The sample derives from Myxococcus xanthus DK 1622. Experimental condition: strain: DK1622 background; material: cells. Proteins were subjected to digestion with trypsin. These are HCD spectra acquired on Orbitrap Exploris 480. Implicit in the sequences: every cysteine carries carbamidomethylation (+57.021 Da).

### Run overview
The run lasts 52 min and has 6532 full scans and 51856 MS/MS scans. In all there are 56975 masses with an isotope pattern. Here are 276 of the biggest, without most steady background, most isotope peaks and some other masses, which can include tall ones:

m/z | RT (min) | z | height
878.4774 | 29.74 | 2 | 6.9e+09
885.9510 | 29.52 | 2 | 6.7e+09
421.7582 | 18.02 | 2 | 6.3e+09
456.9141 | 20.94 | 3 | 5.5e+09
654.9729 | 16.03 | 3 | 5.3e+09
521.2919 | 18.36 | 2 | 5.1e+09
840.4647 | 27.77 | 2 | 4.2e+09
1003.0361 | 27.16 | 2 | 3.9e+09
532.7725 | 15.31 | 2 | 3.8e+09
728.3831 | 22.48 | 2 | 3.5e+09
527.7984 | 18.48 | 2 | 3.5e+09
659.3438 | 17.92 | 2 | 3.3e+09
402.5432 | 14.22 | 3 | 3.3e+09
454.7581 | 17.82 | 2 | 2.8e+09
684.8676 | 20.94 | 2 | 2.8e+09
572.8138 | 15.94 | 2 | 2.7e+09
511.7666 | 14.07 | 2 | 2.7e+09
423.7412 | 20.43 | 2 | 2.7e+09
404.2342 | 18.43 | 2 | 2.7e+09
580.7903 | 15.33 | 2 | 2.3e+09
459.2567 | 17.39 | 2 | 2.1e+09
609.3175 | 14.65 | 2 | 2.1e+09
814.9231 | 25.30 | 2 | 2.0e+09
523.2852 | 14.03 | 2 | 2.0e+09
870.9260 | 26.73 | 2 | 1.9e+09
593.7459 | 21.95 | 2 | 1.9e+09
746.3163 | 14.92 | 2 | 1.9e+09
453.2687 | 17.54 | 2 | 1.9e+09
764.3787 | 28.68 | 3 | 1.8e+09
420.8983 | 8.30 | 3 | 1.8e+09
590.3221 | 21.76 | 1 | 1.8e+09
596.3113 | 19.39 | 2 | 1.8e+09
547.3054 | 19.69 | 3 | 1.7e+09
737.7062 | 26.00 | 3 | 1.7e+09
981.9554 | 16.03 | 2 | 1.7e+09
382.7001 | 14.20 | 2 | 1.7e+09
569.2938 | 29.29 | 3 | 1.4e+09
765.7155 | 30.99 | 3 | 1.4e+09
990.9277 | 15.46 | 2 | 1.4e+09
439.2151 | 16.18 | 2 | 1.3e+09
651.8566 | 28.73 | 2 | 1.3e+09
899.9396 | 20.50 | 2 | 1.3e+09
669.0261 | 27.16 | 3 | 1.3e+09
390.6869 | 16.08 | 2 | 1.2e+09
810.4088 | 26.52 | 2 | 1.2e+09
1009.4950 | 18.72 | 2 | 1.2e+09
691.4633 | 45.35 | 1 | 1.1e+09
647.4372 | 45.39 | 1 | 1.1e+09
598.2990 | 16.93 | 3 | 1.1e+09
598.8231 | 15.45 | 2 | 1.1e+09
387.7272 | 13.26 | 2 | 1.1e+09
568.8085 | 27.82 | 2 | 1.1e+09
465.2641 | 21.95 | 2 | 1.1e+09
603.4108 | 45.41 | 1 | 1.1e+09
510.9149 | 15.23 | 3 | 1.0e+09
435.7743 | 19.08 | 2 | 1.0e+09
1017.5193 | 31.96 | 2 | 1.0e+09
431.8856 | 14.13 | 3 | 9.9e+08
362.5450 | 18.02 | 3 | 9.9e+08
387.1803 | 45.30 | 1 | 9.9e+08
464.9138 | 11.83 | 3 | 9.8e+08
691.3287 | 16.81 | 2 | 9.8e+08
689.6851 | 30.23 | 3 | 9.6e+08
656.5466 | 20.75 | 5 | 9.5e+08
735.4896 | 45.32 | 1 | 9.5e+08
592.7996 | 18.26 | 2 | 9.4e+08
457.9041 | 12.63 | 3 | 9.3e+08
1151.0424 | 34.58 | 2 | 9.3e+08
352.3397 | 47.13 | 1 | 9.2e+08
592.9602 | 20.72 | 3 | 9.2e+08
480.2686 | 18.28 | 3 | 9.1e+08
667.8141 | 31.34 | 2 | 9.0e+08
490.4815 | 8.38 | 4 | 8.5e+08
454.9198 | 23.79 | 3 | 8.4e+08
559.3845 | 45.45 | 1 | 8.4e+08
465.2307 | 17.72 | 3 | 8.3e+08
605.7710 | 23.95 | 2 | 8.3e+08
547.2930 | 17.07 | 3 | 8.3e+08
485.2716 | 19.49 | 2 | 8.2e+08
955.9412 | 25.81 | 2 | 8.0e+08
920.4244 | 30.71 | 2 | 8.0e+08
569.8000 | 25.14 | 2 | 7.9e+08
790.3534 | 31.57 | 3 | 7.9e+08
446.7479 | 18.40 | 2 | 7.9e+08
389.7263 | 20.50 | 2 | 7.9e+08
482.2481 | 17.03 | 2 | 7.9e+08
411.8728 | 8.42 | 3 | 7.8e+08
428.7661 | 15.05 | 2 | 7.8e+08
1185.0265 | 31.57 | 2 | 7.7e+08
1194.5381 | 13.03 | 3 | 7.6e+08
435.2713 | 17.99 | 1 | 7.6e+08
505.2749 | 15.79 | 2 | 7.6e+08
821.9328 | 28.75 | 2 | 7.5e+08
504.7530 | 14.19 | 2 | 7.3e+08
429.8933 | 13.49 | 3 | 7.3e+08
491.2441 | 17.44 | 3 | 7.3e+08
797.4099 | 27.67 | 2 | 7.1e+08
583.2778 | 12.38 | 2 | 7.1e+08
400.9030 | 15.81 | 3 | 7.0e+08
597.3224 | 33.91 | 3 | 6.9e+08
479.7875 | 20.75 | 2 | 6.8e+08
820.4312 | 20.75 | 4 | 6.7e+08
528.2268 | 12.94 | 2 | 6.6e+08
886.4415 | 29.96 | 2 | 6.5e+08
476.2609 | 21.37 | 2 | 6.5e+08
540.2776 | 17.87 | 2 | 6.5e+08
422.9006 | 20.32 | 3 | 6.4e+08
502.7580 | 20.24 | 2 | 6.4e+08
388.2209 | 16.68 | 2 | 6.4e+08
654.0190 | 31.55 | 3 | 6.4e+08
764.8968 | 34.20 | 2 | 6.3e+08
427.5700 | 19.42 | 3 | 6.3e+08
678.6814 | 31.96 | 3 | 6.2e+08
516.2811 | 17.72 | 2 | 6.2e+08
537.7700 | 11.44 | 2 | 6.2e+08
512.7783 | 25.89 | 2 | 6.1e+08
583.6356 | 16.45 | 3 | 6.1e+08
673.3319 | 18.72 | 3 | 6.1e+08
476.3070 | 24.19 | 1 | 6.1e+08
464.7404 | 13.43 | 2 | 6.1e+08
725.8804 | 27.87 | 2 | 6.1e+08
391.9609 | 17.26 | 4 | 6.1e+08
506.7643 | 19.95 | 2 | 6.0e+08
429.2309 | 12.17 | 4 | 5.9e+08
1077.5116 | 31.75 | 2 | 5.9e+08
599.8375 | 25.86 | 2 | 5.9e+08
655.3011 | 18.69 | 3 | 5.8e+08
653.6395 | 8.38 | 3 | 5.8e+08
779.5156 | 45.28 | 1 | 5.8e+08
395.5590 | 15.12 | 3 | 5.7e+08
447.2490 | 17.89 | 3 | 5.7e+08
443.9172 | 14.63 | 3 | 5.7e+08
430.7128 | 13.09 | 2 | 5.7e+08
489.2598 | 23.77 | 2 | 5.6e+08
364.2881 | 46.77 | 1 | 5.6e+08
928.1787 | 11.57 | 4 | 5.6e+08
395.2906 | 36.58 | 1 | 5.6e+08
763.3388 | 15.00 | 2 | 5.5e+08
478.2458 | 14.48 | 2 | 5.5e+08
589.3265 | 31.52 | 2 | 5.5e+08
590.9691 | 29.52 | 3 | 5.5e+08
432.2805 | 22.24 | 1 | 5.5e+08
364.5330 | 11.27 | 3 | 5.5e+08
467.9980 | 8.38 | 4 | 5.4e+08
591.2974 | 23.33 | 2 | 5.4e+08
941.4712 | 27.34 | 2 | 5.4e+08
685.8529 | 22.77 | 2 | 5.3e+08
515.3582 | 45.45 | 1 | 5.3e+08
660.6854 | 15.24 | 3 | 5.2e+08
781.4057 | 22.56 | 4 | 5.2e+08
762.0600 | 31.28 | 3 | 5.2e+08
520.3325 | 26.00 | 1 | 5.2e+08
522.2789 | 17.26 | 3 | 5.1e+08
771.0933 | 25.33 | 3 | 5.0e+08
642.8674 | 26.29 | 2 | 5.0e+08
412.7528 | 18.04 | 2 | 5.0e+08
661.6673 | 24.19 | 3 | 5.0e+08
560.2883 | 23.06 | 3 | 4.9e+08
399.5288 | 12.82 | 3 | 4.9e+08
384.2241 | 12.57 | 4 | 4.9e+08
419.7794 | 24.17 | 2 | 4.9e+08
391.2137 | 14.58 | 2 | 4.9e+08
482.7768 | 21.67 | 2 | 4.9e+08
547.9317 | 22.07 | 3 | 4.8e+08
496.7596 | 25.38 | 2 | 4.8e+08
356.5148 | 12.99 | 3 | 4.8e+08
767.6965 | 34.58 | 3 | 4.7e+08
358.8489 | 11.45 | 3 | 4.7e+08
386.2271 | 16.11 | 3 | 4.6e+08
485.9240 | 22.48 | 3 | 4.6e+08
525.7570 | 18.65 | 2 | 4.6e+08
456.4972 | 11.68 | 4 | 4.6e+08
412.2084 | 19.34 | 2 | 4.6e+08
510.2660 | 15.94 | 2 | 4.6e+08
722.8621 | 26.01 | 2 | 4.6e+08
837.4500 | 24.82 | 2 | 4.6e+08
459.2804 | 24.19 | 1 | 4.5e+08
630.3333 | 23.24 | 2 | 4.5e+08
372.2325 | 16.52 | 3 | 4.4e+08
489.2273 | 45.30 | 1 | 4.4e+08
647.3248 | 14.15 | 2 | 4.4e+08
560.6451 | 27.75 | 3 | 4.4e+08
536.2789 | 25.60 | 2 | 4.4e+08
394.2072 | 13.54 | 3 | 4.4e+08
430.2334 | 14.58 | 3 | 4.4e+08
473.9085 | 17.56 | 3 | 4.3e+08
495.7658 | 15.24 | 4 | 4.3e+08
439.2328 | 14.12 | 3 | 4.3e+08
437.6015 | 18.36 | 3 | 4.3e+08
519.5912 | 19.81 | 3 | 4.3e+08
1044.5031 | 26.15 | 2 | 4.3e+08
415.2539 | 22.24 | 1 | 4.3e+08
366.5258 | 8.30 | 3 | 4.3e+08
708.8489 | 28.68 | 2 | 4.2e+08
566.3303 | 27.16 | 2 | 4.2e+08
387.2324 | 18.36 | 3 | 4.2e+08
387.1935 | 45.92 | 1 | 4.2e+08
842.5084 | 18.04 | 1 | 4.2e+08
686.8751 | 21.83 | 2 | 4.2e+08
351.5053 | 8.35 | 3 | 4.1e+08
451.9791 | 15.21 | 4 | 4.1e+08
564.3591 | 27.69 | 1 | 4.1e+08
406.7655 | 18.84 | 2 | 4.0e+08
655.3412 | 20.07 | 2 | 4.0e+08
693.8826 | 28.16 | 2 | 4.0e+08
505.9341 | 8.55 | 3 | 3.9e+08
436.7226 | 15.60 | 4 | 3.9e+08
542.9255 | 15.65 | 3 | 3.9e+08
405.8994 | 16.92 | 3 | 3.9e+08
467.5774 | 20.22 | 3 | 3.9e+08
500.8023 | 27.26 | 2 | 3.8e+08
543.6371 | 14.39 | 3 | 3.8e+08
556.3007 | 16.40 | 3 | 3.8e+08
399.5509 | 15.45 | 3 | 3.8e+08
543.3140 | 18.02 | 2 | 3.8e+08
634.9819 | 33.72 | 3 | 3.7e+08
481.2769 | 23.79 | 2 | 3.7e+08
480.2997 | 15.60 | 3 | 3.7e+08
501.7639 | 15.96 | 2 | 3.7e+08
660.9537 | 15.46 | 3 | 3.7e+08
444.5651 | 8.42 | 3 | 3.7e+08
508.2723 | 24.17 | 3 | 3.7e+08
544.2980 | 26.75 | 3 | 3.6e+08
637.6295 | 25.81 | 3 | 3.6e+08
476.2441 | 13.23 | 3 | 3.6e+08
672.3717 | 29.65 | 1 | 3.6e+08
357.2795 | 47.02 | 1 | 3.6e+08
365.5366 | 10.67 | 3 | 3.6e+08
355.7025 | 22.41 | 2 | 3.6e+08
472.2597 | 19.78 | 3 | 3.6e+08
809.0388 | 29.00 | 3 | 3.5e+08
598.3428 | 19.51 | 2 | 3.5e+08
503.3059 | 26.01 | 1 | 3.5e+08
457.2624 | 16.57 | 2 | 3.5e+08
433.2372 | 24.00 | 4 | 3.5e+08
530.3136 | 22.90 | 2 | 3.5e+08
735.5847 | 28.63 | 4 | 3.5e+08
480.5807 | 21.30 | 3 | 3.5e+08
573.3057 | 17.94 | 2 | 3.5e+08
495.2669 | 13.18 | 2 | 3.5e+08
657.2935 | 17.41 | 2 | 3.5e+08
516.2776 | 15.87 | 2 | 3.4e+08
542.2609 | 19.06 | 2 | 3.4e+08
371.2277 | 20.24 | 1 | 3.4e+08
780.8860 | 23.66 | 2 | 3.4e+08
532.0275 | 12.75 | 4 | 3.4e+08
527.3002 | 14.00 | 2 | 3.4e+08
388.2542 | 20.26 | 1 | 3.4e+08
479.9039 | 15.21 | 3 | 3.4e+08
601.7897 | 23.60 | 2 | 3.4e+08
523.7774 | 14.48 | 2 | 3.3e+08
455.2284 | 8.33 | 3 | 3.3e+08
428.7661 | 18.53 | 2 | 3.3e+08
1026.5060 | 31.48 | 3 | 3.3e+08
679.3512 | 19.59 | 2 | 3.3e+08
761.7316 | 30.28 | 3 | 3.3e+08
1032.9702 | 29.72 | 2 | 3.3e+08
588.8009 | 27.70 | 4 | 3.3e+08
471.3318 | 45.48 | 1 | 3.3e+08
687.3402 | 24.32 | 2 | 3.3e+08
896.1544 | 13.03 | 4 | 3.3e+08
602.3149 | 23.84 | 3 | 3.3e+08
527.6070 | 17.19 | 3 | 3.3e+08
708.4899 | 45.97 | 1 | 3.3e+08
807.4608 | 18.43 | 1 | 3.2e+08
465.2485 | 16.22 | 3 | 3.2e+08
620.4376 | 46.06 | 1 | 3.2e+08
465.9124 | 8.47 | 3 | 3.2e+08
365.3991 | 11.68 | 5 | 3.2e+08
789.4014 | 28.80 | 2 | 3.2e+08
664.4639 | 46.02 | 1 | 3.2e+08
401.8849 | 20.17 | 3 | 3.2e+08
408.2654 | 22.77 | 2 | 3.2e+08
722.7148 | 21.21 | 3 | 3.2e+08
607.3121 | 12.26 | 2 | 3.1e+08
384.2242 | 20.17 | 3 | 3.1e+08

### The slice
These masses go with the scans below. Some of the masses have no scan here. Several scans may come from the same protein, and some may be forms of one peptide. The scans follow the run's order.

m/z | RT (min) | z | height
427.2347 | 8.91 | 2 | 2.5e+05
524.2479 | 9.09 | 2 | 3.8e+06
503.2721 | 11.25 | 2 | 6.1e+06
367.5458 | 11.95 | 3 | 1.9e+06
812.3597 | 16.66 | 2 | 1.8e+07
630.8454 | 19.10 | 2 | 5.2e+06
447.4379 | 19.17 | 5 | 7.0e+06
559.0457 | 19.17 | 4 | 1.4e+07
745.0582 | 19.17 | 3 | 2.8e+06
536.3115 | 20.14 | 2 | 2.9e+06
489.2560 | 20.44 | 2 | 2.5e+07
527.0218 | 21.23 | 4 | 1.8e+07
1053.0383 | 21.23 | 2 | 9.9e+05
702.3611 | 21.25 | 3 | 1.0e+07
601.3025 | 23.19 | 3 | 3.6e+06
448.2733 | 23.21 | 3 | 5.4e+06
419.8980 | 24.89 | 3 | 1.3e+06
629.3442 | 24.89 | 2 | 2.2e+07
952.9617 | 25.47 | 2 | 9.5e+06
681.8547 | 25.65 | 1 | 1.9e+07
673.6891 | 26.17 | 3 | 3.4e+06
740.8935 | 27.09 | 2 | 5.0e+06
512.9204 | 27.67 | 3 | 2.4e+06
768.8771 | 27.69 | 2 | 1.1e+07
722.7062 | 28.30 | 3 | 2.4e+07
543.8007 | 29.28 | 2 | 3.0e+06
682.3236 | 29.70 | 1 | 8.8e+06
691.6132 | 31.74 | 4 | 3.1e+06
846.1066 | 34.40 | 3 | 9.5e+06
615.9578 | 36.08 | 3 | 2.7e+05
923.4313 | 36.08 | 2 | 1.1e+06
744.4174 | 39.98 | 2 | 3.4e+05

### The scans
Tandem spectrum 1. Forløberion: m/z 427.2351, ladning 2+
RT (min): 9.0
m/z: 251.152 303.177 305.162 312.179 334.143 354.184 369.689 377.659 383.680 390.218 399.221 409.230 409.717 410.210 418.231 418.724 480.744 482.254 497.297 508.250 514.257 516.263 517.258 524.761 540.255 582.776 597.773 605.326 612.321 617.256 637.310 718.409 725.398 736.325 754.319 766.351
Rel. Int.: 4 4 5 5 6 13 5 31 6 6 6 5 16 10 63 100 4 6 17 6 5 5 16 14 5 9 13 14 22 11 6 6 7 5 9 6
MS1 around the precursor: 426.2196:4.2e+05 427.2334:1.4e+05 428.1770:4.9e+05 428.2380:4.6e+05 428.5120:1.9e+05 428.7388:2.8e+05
Best candidate: no confident match

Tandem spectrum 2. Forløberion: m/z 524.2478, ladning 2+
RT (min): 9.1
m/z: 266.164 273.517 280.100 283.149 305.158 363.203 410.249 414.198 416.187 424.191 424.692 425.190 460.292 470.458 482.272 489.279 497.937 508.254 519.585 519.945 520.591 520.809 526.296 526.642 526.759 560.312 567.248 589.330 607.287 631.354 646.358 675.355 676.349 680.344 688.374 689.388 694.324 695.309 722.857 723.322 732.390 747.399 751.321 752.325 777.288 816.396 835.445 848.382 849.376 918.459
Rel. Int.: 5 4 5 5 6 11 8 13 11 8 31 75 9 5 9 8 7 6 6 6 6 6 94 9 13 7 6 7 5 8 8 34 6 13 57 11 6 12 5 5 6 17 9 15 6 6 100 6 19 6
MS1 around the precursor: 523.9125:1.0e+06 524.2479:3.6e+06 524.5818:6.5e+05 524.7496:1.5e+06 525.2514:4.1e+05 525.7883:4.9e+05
Best candidate: unidentified

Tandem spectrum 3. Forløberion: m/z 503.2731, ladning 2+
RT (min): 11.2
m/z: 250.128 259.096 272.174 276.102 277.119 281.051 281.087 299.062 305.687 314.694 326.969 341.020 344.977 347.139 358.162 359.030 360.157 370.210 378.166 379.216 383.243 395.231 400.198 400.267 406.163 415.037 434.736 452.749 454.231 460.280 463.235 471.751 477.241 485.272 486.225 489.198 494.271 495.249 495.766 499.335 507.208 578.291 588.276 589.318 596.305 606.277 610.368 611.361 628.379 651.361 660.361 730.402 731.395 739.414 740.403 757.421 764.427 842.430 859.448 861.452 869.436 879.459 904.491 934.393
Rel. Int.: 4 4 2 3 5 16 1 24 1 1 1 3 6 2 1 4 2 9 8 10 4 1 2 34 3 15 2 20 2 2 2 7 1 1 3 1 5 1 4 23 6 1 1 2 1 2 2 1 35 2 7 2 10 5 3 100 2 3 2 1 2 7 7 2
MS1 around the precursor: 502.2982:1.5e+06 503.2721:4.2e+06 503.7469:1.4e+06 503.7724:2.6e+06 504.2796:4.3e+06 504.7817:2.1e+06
Best candidate: TFEEVPKR 99%
Source protein: Serine/threonine protein phosphatase, 2C family (MXAN_5349, Q1D1H4)
Labelled peaks: int(FE) = 277.119, y5-H2O^2 = 305.687, y5^2 = 314.694, int(EEV) = 358.162, b3-H2O = 360.157, y6-H2O^2 = 370.210, b3 = 378.166, y6^2 = 379.216, y3-NH3 = 383.243, y3 = 400.267, int(FEE) = 406.163, y7^2 = 452.749, b4-H2O = 489.198, precursor-H2O^2 = 494.271, y4 = 499.335, b4 = 507.208, b5 = 606.277, y5-H2O = 610.368, y5 = 628.379, y6-H2O = 739.414, y6 = 757.421, y7 = 904.491

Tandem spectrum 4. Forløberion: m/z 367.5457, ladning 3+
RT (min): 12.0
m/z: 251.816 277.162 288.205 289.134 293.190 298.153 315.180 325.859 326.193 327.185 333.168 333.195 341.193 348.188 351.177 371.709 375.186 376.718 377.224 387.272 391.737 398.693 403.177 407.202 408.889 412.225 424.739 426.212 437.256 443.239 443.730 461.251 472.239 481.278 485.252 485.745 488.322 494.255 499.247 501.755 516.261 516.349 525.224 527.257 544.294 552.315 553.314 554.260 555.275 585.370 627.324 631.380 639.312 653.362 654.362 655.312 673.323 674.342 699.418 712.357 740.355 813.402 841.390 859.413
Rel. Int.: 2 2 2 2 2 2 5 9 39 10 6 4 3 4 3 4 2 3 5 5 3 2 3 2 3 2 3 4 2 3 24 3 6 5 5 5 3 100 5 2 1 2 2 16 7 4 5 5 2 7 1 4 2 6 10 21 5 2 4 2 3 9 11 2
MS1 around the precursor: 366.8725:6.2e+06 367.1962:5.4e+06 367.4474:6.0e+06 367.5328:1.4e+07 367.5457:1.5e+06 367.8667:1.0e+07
Best candidate: ICKNPTVLR 90%
Source protein: Glycosyl transferase family 51 domain-containing protein (MXAN_0754, Q1DEA3)
Labelled peaks: y2 = 288.205, y5^2 = 293.190, b5-H2O^2 = 298.153, y3 = 387.272, y4 = 488.322, b4 = 516.261, y5 = 585.370, y6 = 699.418

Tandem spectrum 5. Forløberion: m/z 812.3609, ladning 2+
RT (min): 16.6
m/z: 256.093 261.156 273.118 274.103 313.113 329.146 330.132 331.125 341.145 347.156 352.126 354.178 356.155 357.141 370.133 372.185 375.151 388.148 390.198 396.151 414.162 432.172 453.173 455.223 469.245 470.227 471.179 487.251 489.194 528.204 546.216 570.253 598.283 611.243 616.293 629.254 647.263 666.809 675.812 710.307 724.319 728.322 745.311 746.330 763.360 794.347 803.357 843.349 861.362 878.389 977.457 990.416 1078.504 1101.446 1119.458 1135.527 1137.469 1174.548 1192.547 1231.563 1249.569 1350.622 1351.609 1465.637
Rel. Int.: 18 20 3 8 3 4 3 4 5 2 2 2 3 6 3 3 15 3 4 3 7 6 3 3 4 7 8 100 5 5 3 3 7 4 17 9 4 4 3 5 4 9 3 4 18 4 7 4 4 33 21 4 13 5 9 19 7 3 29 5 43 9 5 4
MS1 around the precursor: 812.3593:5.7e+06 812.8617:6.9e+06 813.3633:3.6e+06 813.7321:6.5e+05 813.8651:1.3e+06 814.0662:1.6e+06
Best candidate: GTDTGGGTVDFEPENK 99%
Source protein: Uncharacterized protein (MXAN_2036, Q1DAQ8)
Labelled peaks: b3-H2O = 256.093, y2 = 261.156, int(TGGG) = 273.118, b3 = 274.103, int(DTGG) = 331.125, int(PEN) = 341.145, a4 = 347.156, b4-H2O = 357.141, y3-H2O = 372.185, b4 = 375.151, y3 = 390.198, b5-H2O = 414.162, b5 = 432.172, y4-H2O = 469.245, y4-NH3 = 470.227, b6-H2O = 471.179, y4 = 487.251, b6 = 489.194, b7-H2O = 528.204, b7 = 546.216, y5-H2O = 598.283, y5 = 616.293, b8-H2O = 629.254, b8 = 647.263, y13-H2O^2 = 666.809, y13^2 = 675.812, y14-H2O^2 = 724.319, b9-H2O = 728.322, b9 = 746.330, y6 = 763.360, precursor-H2O^2 = 803.357, b10-H2O = 843.349, b10 = 861.362, y7 = 878.389, y8 = 977.457, b11-H2O = 990.416, y9 = 1078.504, b12-H2O = 1119.458, y10 = 1135.527, b12 = 1137.469, y11 = 1192.547, y12-H2O = 1231.563, y12 = 1249.569, y13 = 1350.622, y14 = 1465.637

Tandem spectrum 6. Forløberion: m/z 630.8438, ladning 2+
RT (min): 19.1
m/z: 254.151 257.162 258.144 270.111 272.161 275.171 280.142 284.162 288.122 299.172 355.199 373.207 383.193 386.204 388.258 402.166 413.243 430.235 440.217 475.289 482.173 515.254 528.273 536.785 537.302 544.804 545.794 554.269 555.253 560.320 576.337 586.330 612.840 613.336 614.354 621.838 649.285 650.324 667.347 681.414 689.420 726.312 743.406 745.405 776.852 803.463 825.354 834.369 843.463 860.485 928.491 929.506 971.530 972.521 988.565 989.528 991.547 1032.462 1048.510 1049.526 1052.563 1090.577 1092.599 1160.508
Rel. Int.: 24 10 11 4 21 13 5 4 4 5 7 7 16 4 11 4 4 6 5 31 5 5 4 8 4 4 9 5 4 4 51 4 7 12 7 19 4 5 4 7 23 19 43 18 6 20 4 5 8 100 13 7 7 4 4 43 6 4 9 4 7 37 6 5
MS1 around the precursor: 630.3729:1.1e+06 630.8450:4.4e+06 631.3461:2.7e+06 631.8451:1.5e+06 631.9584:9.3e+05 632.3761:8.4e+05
Best candidate: GLTEGNITSLQK 99%
Source protein: CRISPR-associated protein Cas7/Cst2/DevR (devR, Q07765)
Labelled peaks: b3-H2O = 254.151, y2-H2O = 257.162, y2-NH3 = 258.144, b3 = 272.161, y2 = 275.171, b4-H2O = 383.193, int(GNIT) = 386.204, y3 = 388.258, b5-H2O = 440.217, y4 = 475.289, y10-H2O^2 = 536.785, y10^2 = 545.794, y5 = 576.337, precursor-H2O^2 = 621.838, b7-H2O = 667.347, y6 = 689.420, y7 = 803.463, y8-NH3 = 843.463, y8 = 860.485, y9 = 989.528, y10 = 1090.577

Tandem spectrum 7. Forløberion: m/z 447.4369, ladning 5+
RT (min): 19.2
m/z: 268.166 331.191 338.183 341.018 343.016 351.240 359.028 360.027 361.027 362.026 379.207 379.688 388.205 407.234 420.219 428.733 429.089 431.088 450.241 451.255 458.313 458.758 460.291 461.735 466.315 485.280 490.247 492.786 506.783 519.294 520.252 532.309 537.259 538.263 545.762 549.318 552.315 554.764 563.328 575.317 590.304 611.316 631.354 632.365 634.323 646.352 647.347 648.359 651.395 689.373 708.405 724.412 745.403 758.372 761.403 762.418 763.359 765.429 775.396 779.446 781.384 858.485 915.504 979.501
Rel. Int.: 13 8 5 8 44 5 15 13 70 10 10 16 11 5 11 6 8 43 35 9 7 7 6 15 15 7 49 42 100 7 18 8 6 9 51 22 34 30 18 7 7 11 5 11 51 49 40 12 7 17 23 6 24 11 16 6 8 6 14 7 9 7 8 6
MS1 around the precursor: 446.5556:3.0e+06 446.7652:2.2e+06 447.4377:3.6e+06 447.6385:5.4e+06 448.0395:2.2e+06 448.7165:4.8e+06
Best candidate: FRDTPKPGILEGFQDEQKK 99%
Source protein: Uncharacterized protein (MXAN_2036, Q1DAQ8)
Labelled peaks: int(PGI) = 268.166, y6-NH3^2 = 379.688, y6^2 = 388.205, b8^2 = 450.241, y7^2 = 461.735, y8^2 = 490.247, b9^2 = 506.783, b4 = 520.252, y4 = 532.309, y9-H2O^2 = 545.762, y9^2 = 554.764, b10^2 = 563.328, y10^2 = 611.316, y5 = 647.347, b6 = 745.403, y6-NH3 = 758.372, y6 = 775.396, y8 = 979.501

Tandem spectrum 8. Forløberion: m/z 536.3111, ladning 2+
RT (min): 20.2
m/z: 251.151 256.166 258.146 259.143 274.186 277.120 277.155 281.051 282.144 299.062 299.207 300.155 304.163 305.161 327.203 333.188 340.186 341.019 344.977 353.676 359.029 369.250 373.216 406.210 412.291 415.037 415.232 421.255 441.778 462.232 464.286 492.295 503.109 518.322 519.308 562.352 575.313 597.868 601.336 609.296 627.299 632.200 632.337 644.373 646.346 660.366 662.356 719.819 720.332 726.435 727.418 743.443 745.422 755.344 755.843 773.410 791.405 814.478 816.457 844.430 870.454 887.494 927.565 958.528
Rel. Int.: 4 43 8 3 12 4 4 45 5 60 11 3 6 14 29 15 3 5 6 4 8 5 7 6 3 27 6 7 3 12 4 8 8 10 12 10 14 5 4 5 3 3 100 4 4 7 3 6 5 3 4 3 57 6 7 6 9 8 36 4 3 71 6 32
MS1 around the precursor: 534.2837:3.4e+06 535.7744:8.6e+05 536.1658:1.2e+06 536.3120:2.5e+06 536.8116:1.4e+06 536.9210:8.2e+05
Best candidate: IAAALGIEGTR 99%
Source protein: Glycosyl transferase family 51 domain-containing protein (MXAN_0754, Q1DEA3)
Labelled peaks: b3 = 256.166, y2-NH3 = 259.143, int(GIE-H2O) = 282.144, a4 = 299.207, int(GIE) = 300.155, b4 = 327.203, y3 = 333.188, y7^2 = 373.216, y4 = 462.232, y5 = 575.313, y6 = 632.337, y7 = 745.422, y8 = 816.457, y9 = 887.494, y10 = 958.528

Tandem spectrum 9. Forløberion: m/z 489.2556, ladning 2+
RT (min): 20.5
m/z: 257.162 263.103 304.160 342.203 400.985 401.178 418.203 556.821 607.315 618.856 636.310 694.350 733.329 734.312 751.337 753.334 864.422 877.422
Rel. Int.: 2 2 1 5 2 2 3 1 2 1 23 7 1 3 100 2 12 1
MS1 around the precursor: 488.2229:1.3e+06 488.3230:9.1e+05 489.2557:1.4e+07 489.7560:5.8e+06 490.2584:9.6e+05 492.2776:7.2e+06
Best candidate: LIDFANER 99%
Source protein: Serine/threonine protein phosphatase, 2C family (MXAN_5349, Q1D1H4)
Labelled peaks: int(DF) = 263.103, y2 = 304.160, b3 = 342.203, y3-NH3 = 401.178, y3 = 418.203, y5 = 636.310, y6-H2O = 733.329, y6-NH3 = 734.312, y6 = 751.337, y7 = 864.422

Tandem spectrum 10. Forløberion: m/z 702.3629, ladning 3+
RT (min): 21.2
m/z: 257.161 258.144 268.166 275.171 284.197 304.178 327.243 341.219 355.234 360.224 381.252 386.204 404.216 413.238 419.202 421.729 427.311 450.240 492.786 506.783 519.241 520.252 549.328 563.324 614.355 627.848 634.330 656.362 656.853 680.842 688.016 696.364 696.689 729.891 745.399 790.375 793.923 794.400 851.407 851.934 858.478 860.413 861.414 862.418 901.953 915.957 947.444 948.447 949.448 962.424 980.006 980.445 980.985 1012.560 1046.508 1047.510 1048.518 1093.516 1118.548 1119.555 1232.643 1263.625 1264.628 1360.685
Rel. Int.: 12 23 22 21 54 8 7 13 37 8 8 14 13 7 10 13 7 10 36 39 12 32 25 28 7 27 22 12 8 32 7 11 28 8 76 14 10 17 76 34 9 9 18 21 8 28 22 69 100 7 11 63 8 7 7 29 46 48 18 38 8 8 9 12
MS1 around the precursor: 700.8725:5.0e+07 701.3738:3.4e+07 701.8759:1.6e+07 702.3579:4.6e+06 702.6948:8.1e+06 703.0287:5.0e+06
Against scan 7, this peptide measures about 128.08 Da lighter. Recurring here: that scan's b4, b6, b8^2, b9^2 and b10^2.
Best candidate: FRDTPKPGILEGFQDEQK 99%
Source protein: Uncharacterized protein (MXAN_2036, Q1DAQ8)
Labelled peaks: y2-H2O = 257.161, y2-NH3 = 258.144, int(PGI) = 268.166, y2 = 275.171, int(GIL) = 284.197, b2 = 304.178, int(PGIL) = 381.252, y3-H2O = 386.204, y3 = 404.216, int(GILE) = 413.238, b3 = 419.202, b7^2 = 421.729, b8^2 = 450.240, b9^2 = 506.783, y4 = 519.241, b4 = 520.252, b10^2 = 563.324, b11^2 = 627.848, b12^2 = 656.362, y12^2 = 680.842, precursor-H2O^3 = 696.364, precursor-NH3^3 = 696.689, b13^2 = 729.891, b6 = 745.399, b14^2 = 793.923, b16^2 = 915.957, y8-H2O = 962.424, b9 = 1012.560, y9 = 1093.516, y11 = 1263.625, y11 13C = 1264.628, y12 = 1360.685

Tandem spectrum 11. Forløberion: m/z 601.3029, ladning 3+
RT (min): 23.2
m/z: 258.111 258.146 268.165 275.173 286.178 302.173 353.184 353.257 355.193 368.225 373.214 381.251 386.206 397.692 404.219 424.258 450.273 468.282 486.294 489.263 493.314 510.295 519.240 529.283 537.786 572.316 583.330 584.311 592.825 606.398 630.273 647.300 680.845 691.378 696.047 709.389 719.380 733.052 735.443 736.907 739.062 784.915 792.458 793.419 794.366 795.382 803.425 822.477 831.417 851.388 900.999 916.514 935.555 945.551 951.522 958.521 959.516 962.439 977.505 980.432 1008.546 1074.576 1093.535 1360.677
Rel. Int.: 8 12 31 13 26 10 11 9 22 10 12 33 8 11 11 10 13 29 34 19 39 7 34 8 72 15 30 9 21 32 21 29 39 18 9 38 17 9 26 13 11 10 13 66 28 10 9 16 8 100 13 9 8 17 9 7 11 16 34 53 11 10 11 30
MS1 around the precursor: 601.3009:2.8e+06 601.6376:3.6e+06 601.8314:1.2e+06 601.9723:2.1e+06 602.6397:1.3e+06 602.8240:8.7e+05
Against scan 10, this peptide measures about 303.18 Da lighter. Recurring here: that scan's y2, y3, y4, y9, y12 and y12^2. Moved by the same mass, divided by the ion's charge: that scan's b9 to 709.389 (b7 here), b9^2 to 355.193 (b7^2 here).
Best candidate: DTPKPGILEGFQDEQK 99%
Source protein: Uncharacterized protein (MXAN_2036, Q1DAQ8)
Labelled peaks: int(EQ) = 258.111, y2-NH3 = 258.146, int(PGI) = 268.165, y2 = 275.173, b7^2 = 355.193, int(PGIL) = 381.251, y3-H2O = 386.206, y6^2 = 397.692, y3 = 404.219, int(TPKP) = 424.258, int(PKPGI) = 493.314, int(PGILE) = 510.295, y4 = 519.240, y14^3 = 529.283, int(PKPGIL) = 606.398, y5-NH3 = 630.273, y5 = 647.300, y12^2 = 680.845, b7-H2O = 691.378, b7 = 709.389, y14-NH3^2 = 784.915, y14^2 = 793.419, y6 = 794.366, b8 = 822.477, y7 = 851.388, b9 = 951.522, y8-H2O = 962.439, y8 = 980.432, b10 = 1008.546, y9 = 1093.535, y12 = 1360.677

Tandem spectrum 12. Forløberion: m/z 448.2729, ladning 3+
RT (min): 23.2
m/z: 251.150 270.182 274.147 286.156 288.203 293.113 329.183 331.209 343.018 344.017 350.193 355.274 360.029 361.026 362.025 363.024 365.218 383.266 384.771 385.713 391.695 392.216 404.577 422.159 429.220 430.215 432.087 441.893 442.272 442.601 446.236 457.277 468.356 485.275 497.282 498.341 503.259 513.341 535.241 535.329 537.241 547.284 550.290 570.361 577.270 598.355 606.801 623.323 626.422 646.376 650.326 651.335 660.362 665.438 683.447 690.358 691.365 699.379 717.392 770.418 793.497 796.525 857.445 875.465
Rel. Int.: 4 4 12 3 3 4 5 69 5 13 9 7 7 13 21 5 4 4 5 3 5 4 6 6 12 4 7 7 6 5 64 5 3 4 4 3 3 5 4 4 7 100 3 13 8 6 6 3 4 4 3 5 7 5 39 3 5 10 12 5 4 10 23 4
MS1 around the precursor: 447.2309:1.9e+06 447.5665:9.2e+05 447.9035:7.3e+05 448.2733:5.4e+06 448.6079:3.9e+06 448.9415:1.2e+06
Best candidate: LKIISAGLTDVGR 99%
Source protein: Serine/threonine protein phosphatase, 2C family (MXAN_5349, Q1D1H4)
Labelled peaks: y5^2 = 274.147, int(ISAG) = 329.183, y3 = 331.209, y7-H2O^2 = 350.193, b3 = 355.274, y8-H2O^2 = 385.713, y9-H2O^2 = 429.220, precursor-H2O^3 = 442.272, precursor-NH3^3 = 442.601, y4 = 446.236, b4 = 468.356, y5 = 547.284, b6 = 626.422, y6 = 660.362, b7-H2O = 665.438, b7 = 683.447, y7-H2O = 699.379, y7 = 717.392, y8-H2O = 770.418, b8 = 796.525, y9-H2O = 857.445, y9 = 875.465
Looks chimeric with: HAGEAALLEWSR, 3+, precursor 447.23. Ions: b6 = 537.241, y4 = 577.270, b7 = 650.326, y5 = 690.358

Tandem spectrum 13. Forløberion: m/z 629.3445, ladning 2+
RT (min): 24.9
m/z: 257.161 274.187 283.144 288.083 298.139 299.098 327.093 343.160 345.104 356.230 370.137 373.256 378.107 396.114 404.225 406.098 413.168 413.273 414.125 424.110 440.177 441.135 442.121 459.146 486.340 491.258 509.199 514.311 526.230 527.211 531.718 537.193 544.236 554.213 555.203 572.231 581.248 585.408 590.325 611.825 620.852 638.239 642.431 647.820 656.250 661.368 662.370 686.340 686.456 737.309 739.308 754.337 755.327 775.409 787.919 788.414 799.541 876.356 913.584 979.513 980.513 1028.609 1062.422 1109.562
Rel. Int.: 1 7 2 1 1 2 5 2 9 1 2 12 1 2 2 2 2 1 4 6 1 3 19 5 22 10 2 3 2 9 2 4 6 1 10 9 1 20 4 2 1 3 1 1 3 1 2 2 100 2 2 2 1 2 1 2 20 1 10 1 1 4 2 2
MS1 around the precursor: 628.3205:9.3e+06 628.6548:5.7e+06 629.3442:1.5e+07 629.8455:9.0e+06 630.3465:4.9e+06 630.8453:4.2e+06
Best candidate: GGDDNITVIVVR 99%
Source protein: Serine/threonine protein phosphatase, 2C family (MXAN_5349, Q1D1H4)
Labelled peaks: y2-NH3 = 257.161, y2 = 274.187, int(GDD) = 288.083, b4-H2O = 327.093, int(DNI) = 343.160, b4 = 345.104, y3-NH3 = 356.230, y3 = 373.256, int(TVIV) = 413.273, b5-H2O = 441.135, b5-NH3 = 442.121, b5 = 459.146, y4 = 486.340, a6 = 544.236, b6-NH3 = 555.203, b6 = 572.231, y5 = 585.408, b7-NH3 = 656.250, y6 = 686.456, b8-H2O = 754.337, b8-NH3 = 755.327, y7 = 799.541, y8 = 913.584, y9 = 1028.609
Looks chimeric with: KVGQFVDGFENAVSGTAR, 3+, precursor 627.99. Ions: y4 = 404.225, y5 = 491.258, y6 = 590.325, y8 = 775.409

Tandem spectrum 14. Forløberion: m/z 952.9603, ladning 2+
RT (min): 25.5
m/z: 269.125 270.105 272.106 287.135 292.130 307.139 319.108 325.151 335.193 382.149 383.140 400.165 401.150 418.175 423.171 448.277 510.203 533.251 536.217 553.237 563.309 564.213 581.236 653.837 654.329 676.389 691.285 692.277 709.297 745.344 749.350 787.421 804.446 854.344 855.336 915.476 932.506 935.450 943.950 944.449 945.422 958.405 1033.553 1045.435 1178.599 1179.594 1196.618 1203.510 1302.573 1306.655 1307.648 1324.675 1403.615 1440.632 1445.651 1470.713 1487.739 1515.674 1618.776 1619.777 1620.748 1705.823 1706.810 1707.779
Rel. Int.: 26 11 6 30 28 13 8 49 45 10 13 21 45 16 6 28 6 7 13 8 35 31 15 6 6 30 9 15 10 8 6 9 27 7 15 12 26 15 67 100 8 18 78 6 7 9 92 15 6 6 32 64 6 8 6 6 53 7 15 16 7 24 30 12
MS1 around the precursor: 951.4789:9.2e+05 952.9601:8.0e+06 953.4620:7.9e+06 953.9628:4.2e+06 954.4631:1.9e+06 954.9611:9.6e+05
Best candidate: LFLGATVGTSPPGDGACER 90%
Source protein: Glycosyl transferase family 51 domain-containing protein (MXAN_0754, Q1DEA3)
Labelled peaks: y2-NH3 = 287.135, precursor-H2O^2 = 943.950, precursor-NH3^2 = 944.449, y9 = 958.405, y10 = 1045.435, y12 = 1203.510, y13 = 1302.573, y14 = 1403.615

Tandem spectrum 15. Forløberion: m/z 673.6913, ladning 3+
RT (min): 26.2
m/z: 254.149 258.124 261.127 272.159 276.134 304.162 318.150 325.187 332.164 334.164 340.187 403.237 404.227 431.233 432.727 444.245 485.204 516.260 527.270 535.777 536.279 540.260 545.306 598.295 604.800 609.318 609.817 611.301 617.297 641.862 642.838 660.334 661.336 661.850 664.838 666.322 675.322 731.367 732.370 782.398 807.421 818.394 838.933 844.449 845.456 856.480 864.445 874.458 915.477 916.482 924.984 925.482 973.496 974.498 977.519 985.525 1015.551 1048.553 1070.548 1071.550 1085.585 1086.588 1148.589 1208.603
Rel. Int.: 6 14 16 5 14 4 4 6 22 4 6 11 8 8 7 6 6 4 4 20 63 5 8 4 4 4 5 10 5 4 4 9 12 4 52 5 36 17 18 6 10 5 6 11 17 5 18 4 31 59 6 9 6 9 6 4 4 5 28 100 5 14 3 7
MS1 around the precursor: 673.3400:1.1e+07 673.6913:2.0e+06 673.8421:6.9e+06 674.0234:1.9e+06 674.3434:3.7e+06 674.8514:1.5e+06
Best candidate: AVTALNQLCALGPVAGNHGR 99%
Source protein: CRISPR-associated protein Cas7/Cst2/DevR (devR, Q07765)
Labelled peaks: b3-H2O = 254.149, b3 = 272.159, b4-H2O = 325.187, y9^2 = 432.727, y5 = 540.260, y12^2 = 604.800, y6 = 611.301, y13^2 = 661.336, y15^2 = 782.398, y8 = 807.421, y16^2 = 838.933, y9 = 864.445, y17^2 = 874.458, y18-NH3^2 = 916.482, y18^2 = 924.984, y18^2 13C = 925.482, y19^2 = 974.498, y10 = 977.519, y11 = 1048.553, y12 = 1208.603
Looks chimeric with: QFPELADQLER, 2+, precursor 673.34. Ions: b2 = 276.134, y2 = 304.162, y4 = 545.306, y5 = 660.334, y6 = 731.367, y7 = 844.449, y8 = 973.496, y9 = 1070.548

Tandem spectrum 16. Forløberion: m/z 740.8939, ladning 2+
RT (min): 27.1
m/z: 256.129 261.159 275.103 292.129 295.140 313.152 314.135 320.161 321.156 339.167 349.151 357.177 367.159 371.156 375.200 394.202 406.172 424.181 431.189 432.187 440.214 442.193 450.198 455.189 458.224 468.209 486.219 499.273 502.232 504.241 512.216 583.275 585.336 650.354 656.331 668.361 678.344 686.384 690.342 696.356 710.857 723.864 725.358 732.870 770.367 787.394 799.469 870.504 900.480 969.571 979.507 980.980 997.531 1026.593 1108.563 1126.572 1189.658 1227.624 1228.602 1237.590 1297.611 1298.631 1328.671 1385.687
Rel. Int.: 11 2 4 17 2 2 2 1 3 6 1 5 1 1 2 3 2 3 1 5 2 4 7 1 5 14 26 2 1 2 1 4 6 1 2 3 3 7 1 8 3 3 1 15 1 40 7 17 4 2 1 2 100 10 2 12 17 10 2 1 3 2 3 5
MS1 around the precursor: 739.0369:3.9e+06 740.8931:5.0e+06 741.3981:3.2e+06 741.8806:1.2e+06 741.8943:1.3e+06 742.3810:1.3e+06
Best candidate: YQYGVALTPEALR 99%
Source protein: CRISPR-associated protein Cas7/Cst2/DevR (devR, Q07765)
Labelled peaks: b2-NH3 = 275.103, b2 = 292.129, int(YGV) = 320.161, int(QYG) = 349.151, b3 = 455.189, b4 = 512.216, y5 = 585.336, y12-H2O^2 = 650.354, y6 = 686.384, y7 = 799.469, y8 = 870.504, y9 = 969.571, y10 = 1026.593, y11 = 1189.658

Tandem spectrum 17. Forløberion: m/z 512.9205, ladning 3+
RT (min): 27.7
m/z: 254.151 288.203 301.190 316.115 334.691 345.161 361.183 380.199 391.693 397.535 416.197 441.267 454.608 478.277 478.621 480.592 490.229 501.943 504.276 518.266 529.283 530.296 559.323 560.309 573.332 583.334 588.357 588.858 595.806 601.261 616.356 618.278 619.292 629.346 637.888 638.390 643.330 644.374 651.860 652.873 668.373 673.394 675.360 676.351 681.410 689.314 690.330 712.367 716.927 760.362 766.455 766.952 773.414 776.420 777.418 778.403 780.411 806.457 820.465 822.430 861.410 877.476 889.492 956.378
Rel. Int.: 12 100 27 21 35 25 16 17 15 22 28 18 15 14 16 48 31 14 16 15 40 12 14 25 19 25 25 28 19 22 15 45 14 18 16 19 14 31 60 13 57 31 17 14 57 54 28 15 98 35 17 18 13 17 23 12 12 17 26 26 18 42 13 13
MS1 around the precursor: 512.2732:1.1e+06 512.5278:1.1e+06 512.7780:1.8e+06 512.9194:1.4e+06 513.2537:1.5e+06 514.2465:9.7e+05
Best candidate: ACLAIFTAAQEDAR 99%
Source protein: Serine/threonine protein phosphatase, 2C family (MXAN_5349, Q1D1H4)
Labelled peaks: b3 = 345.161, y3 = 361.183, b4 = 416.197, y4 = 490.229, b5 = 529.283, y5-NH3 = 601.261, b6 = 676.351, y7 = 760.362, y8 = 861.410

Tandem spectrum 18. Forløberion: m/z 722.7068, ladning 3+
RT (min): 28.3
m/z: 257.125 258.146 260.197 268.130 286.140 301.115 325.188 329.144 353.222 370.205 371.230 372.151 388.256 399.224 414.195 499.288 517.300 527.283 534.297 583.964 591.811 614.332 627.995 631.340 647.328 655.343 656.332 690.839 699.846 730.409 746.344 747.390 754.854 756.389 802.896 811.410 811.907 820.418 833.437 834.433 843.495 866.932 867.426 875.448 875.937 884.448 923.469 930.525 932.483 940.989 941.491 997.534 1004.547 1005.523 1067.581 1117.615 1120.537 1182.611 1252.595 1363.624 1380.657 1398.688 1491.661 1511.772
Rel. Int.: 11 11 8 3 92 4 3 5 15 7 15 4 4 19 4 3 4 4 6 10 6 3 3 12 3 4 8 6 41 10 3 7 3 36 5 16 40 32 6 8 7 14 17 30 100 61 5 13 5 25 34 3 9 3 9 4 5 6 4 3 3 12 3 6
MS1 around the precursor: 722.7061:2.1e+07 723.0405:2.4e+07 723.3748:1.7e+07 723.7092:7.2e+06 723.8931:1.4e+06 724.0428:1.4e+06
Best candidate: GDLIQQISEDHSLVNEQIK 99%
Source protein: Serine/threonine protein phosphatase, 2C family (MXAN_5349, Q1D1H4)
Labelled peaks: int(QQ) = 257.125, a3 = 258.146, y2 = 260.197, b3-H2O = 268.130, b3 = 286.140, y3-NH3 = 371.230, int(NEQ) = 372.151, y3 = 388.256, b4 = 399.224, y4-H2O = 499.288, y4 = 517.300, b5 = 527.283, y9^2 = 534.297, y10^2 = 591.811, y5 = 631.340, y11-H2O^2 = 647.328, b6 = 655.343, y11^2 = 656.332, y12-H2O^2 = 690.839, y12^2 = 699.846, y6 = 730.409, y13-H2O^2 = 747.390, y13^2 = 756.389, y14-H2O^2 = 811.410, y14-NH3^2 = 811.907, y14^2 = 820.418, y7 = 843.495, y15-H2O^2 = 875.448, y15-NH3^2 = 875.937, y15^2 = 884.448, y8 = 930.525, y16-NH3^2 = 932.483, y16^2 = 940.989, y16^2 13C = 941.491, y17^2 = 997.534, y9 = 1067.581, y10 = 1182.611, y12 = 1398.688, y13 = 1511.772

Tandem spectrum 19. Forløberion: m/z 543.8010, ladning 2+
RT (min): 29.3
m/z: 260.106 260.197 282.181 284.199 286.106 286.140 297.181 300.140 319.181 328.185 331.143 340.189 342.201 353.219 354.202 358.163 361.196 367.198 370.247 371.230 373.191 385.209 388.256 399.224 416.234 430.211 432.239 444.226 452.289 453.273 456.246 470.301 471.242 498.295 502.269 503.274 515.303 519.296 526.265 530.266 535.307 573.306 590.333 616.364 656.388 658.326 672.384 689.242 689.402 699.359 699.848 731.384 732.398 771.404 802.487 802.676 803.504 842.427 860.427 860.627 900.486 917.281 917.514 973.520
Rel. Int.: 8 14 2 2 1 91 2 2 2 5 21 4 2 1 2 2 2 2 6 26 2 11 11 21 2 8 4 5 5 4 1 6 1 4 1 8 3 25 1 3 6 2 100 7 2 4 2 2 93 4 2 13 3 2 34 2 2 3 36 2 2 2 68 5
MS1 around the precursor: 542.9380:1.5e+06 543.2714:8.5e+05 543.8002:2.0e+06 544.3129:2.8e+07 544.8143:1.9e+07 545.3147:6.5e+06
Best candidate: LLEDLAAWR 90%
Source protein: Glycosyl transferase family 51 domain-containing protein (MXAN_0754, Q1DEA3)
Labelled peaks: y2 = 361.196, y3 = 432.239, b4 = 471.242, y4 = 503.274, y5 = 616.364, y6 = 731.384, y7-H2O = 842.427, y7 = 860.427, y8 = 973.520

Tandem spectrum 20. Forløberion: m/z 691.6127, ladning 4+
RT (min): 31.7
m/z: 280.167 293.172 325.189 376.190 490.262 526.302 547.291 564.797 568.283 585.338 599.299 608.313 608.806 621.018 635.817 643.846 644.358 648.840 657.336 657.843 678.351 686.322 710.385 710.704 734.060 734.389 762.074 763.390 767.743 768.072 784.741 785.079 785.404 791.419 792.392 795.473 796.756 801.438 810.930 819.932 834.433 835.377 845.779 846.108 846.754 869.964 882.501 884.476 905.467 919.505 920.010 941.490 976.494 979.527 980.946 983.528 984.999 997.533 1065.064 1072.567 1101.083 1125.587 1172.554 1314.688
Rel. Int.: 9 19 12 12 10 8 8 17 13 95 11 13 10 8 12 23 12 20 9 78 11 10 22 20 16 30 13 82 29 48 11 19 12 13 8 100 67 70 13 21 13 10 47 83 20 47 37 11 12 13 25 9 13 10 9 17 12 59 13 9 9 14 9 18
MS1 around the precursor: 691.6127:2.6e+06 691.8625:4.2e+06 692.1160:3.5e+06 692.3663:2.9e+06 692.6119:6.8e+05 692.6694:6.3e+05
Best candidate: AREGKDNPFLSVPNLQDSPIPEALR 90%
Source protein: Serine/threonine protein phosphatase, 2C family (MXAN_5349, Q1D1H4)
Labelled peaks: y5^2 = 293.172, int(PNL) = 325.189, y9-H2O^2 = 490.262, b10^2 = 564.797, y5 = 585.338, b11-H2O^2 = 599.299, b11^2 = 608.313, b12-H2O^2 = 648.840, b6 = 657.336, b12^2 = 657.843, b14^2 = 763.390, y7 = 795.473, b15-H2O^2 = 810.930, b15^2 = 819.932, y23^3 = 846.108, y8 = 882.501, b17^2 = 941.490, b18-NH3^2 = 976.494, y9-H2O = 979.527, b18^2 = 984.999, y9 = 997.533, y10 = 1125.587, b12 = 1314.688

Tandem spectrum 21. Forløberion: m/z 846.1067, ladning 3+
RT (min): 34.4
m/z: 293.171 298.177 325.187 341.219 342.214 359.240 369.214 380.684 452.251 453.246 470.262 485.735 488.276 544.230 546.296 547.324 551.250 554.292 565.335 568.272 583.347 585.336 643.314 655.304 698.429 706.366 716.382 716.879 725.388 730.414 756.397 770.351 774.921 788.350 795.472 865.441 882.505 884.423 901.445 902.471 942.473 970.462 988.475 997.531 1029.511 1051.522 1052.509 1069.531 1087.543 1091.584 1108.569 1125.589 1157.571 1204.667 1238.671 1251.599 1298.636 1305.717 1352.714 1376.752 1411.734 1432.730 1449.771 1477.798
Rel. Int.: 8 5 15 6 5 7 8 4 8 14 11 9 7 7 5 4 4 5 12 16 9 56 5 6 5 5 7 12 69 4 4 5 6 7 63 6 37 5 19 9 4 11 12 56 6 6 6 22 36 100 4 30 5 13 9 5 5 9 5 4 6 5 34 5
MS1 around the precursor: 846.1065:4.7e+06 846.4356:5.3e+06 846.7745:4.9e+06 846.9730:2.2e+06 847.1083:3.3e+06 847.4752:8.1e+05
Relative to scan 20, this peptide measures about 227.12 Da lighter. Shared peaks include that scan's y5, y5^2, y7, y8, y9 and y10. Shifted by that mass, divided by the ion's charge: that scan's b12 to 1087.543 (b10 here), b15^2 to 706.366 (b13^2 here).
Best candidate: EGKDNPFLSVPNLQDSPIPEALR 99%
Source protein: Serine/threonine protein phosphatase, 2C family (MXAN_5349, Q1D1H4)
Labelled peaks: y5^2 = 293.171, int(SPI) = 298.177, int(PNL) = 325.187, y3-NH3 = 342.214, y3 = 359.240, int(PNLQ) = 453.246, b9-H2O^2 = 485.735, b5 = 544.230, y10-H2O^2 = 554.292, int(PNLQD) = 568.272, y5 = 585.336, int(PNLQDS) = 655.304, b13^2 = 706.366, y13-H2O^2 = 716.382, y13-NH3^2 = 716.879, y13^2 = 725.388, b7-H2O = 770.351, y14^2 = 774.921, b7 = 788.350, y7 = 795.472, y8 = 882.505, b8-NH3 = 884.423, b8 = 901.445, b9-H2O = 970.462, b9 = 988.475, y9 = 997.531, b10-H2O = 1069.531, b10 = 1087.543, y10-NH3 = 1108.569, y10 = 1125.589, y11 = 1238.671, b12 = 1298.636, y12 = 1352.714, b13 = 1411.734, y13-NH3 = 1432.730, y13 = 1449.771
Looks chimeric with: DFTGLQSWLDAPNAR, 2+, precursor 845.91. Ions: y6 = 643.314, y7 = 756.397, y8 = 942.473, y9 = 1029.511, y10 = 1157.571

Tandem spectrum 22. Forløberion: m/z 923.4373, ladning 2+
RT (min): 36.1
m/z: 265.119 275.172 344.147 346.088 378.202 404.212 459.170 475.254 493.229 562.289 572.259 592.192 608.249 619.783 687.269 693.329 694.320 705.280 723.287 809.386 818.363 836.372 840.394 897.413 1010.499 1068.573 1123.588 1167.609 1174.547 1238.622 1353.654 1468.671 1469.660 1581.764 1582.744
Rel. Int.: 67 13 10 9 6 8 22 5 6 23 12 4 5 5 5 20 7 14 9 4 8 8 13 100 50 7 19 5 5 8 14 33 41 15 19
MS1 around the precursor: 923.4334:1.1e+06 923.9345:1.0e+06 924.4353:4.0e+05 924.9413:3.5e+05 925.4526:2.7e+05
Best candidate: TYIDDDLLGFMSAEGAK 90%
Source protein: CRISPR-associated protein Cas7/Cst2/DevR (devR, Q07765)
Labelled peaks: b2 = 265.119, y3 = 275.172, int(IDD) = 344.147, int(DDD) = 346.088, b3 = 378.202, y4 = 404.212, y5 = 475.254, b4 = 493.229, y6 = 562.289, b5 = 608.249, y7 = 693.329, b6-H2O = 705.280, b6 = 723.287, b7-H2O = 818.363, b7 = 836.372, y8 = 840.394, y9 = 897.413, y10 = 1010.499, y11 = 1123.588, y12 = 1238.622, y13 = 1353.654, y14 = 1468.671, y15 = 1581.764

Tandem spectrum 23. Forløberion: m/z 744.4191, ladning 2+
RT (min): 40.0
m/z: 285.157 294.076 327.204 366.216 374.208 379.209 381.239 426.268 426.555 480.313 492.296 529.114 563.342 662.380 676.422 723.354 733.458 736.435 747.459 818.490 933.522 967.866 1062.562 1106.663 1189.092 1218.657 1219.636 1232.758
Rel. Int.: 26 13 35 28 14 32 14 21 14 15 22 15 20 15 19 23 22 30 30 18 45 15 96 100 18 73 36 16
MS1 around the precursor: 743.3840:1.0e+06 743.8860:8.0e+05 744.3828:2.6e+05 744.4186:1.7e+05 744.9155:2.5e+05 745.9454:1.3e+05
Best candidate: GIVGVEDAALALFGR 90%
Source protein: Glycosyl transferase family 51 domain-containing protein (MXAN_0754, Q1DEA3)
Labelled peaks: b4 = 327.204, y3 = 379.209, b5 = 426.268, y4 = 492.296, y6 = 676.422, y7 = 747.459, y8 = 818.490, y9 = 933.522, y10 = 1062.562, y12 = 1218.657

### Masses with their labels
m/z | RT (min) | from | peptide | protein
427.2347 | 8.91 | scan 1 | unlabelled | -
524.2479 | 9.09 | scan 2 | unlabelled | -
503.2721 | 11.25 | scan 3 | TFEEVPKR | Serine/threonine protein phosphatase, 2C family (Q1D1H4)
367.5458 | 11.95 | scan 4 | ICKNPTVLR | Glycosyl transferase family 51 domain-containing protein (Q1DEA3)
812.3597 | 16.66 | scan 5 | GTDTGGGTVDFEPENK | Uncharacterized protein (Q1DAQ8)
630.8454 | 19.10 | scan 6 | GLTEGNITSLQK | devR
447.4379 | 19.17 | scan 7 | FRDTPKPGILEGFQDEQKK | Uncharacterized protein (Q1DAQ8)
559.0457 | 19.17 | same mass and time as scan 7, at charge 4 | FRDTPKPGILEGFQDEQKK | Uncharacterized protein (Q1DAQ8)
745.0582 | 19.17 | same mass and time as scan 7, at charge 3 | FRDTPKPGILEGFQDEQKK | Uncharacterized protein (Q1DAQ8)
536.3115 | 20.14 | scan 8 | IAAALGIEGTR | Glycosyl transferase family 51 domain-containing protein (Q1DEA3)
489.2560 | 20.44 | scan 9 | LIDFANER | Serine/threonine protein phosphatase, 2C family (Q1D1H4)
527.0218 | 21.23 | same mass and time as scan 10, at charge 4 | FRDTPKPGILEGFQDEQK | Uncharacterized protein (Q1DAQ8)
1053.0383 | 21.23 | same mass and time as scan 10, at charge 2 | FRDTPKPGILEGFQDEQK | Uncharacterized protein (Q1DAQ8)
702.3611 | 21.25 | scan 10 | FRDTPKPGILEGFQDEQK | Uncharacterized protein (Q1DAQ8)
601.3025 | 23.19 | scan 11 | DTPKPGILEGFQDEQK | Uncharacterized protein (Q1DAQ8)
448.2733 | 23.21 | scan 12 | LKIISAGLTDVGR | Serine/threonine protein phosphatase, 2C family (Q1D1H4)
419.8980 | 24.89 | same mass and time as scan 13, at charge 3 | GGDDNITVIVVR | Serine/threonine protein phosphatase, 2C family (Q1D1H4)
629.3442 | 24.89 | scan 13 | GGDDNITVIVVR | Serine/threonine protein phosphatase, 2C family (Q1D1H4)
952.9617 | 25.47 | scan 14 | LFLGATVGTSPPGDGACER | Glycosyl transferase family 51 domain-containing protein (Q1DEA3)
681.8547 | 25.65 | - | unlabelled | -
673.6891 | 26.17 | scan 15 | AVTALNQLCALGPVAGNHGR | devR
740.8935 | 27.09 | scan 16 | YQYGVALTPEALR | devR
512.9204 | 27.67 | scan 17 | ACLAIFTAAQEDAR | Serine/threonine protein phosphatase, 2C family (Q1D1H4)
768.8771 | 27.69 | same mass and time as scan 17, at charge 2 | ACLAIFTAAQEDAR | Serine/threonine protein phosphatase, 2C family (Q1D1H4)
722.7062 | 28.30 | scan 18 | GDLIQQISEDHSLVNEQIK | Serine/threonine protein phosphatase, 2C family (Q1D1H4)
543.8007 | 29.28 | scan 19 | LLEDLAAWR | Glycosyl transferase family 51 domain-containing protein (Q1DEA3)
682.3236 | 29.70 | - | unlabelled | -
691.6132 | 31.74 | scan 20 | AREGKDNPFLSVPNLQDSPIPEALR | Serine/threonine protein phosphatase, 2C family (Q1D1H4)
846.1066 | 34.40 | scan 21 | EGKDNPFLSVPNLQDSPIPEALR | Serine/threonine protein phosphatase, 2C family (Q1D1H4)
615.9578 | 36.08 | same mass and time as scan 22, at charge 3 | TYIDDDLLGFMSAEGAK | devR
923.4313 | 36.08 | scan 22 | TYIDDDLLGFMSAEGAK | devR
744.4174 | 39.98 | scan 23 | GIVGVEDAALALFGR | Glycosyl transferase family 51 domain-containing protein (Q1DEA3)

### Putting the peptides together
- Scans 3, 9, 12, 13, 17, 18, 20 and 21: 8 peptides of Serine/threonine protein phosphatase, 2C family (MXAN_5349, Q1D1H4). These scans cover residues 13-25, 73-97, 103-116, 149-167 and 235-262 of its 265 residues.
- Scans 4, 8, 14, 19 and 23: 5 peptides of Glycosyl transferase family 51 domain-containing protein (MXAN_0754, Q1DEA3). These scans cover residues 108-126, 132-142, 173-187, 215-223 and 229-237 of its 256 residues.
- Scans 5, 7, 10 and 11: 4 peptides of Uncharacterized protein (MXAN_2036, Q1DAQ8). These scans cover residues 60-94 of its 140 residues.
- Scans 6, 15, 16 and 22: 4 peptides of CRISPR-associated protein Cas7/Cst2/DevR (devR, Q07765). These scans cover residues 21-32, 91-107, 169-181 and 186-205 of its 302 residues.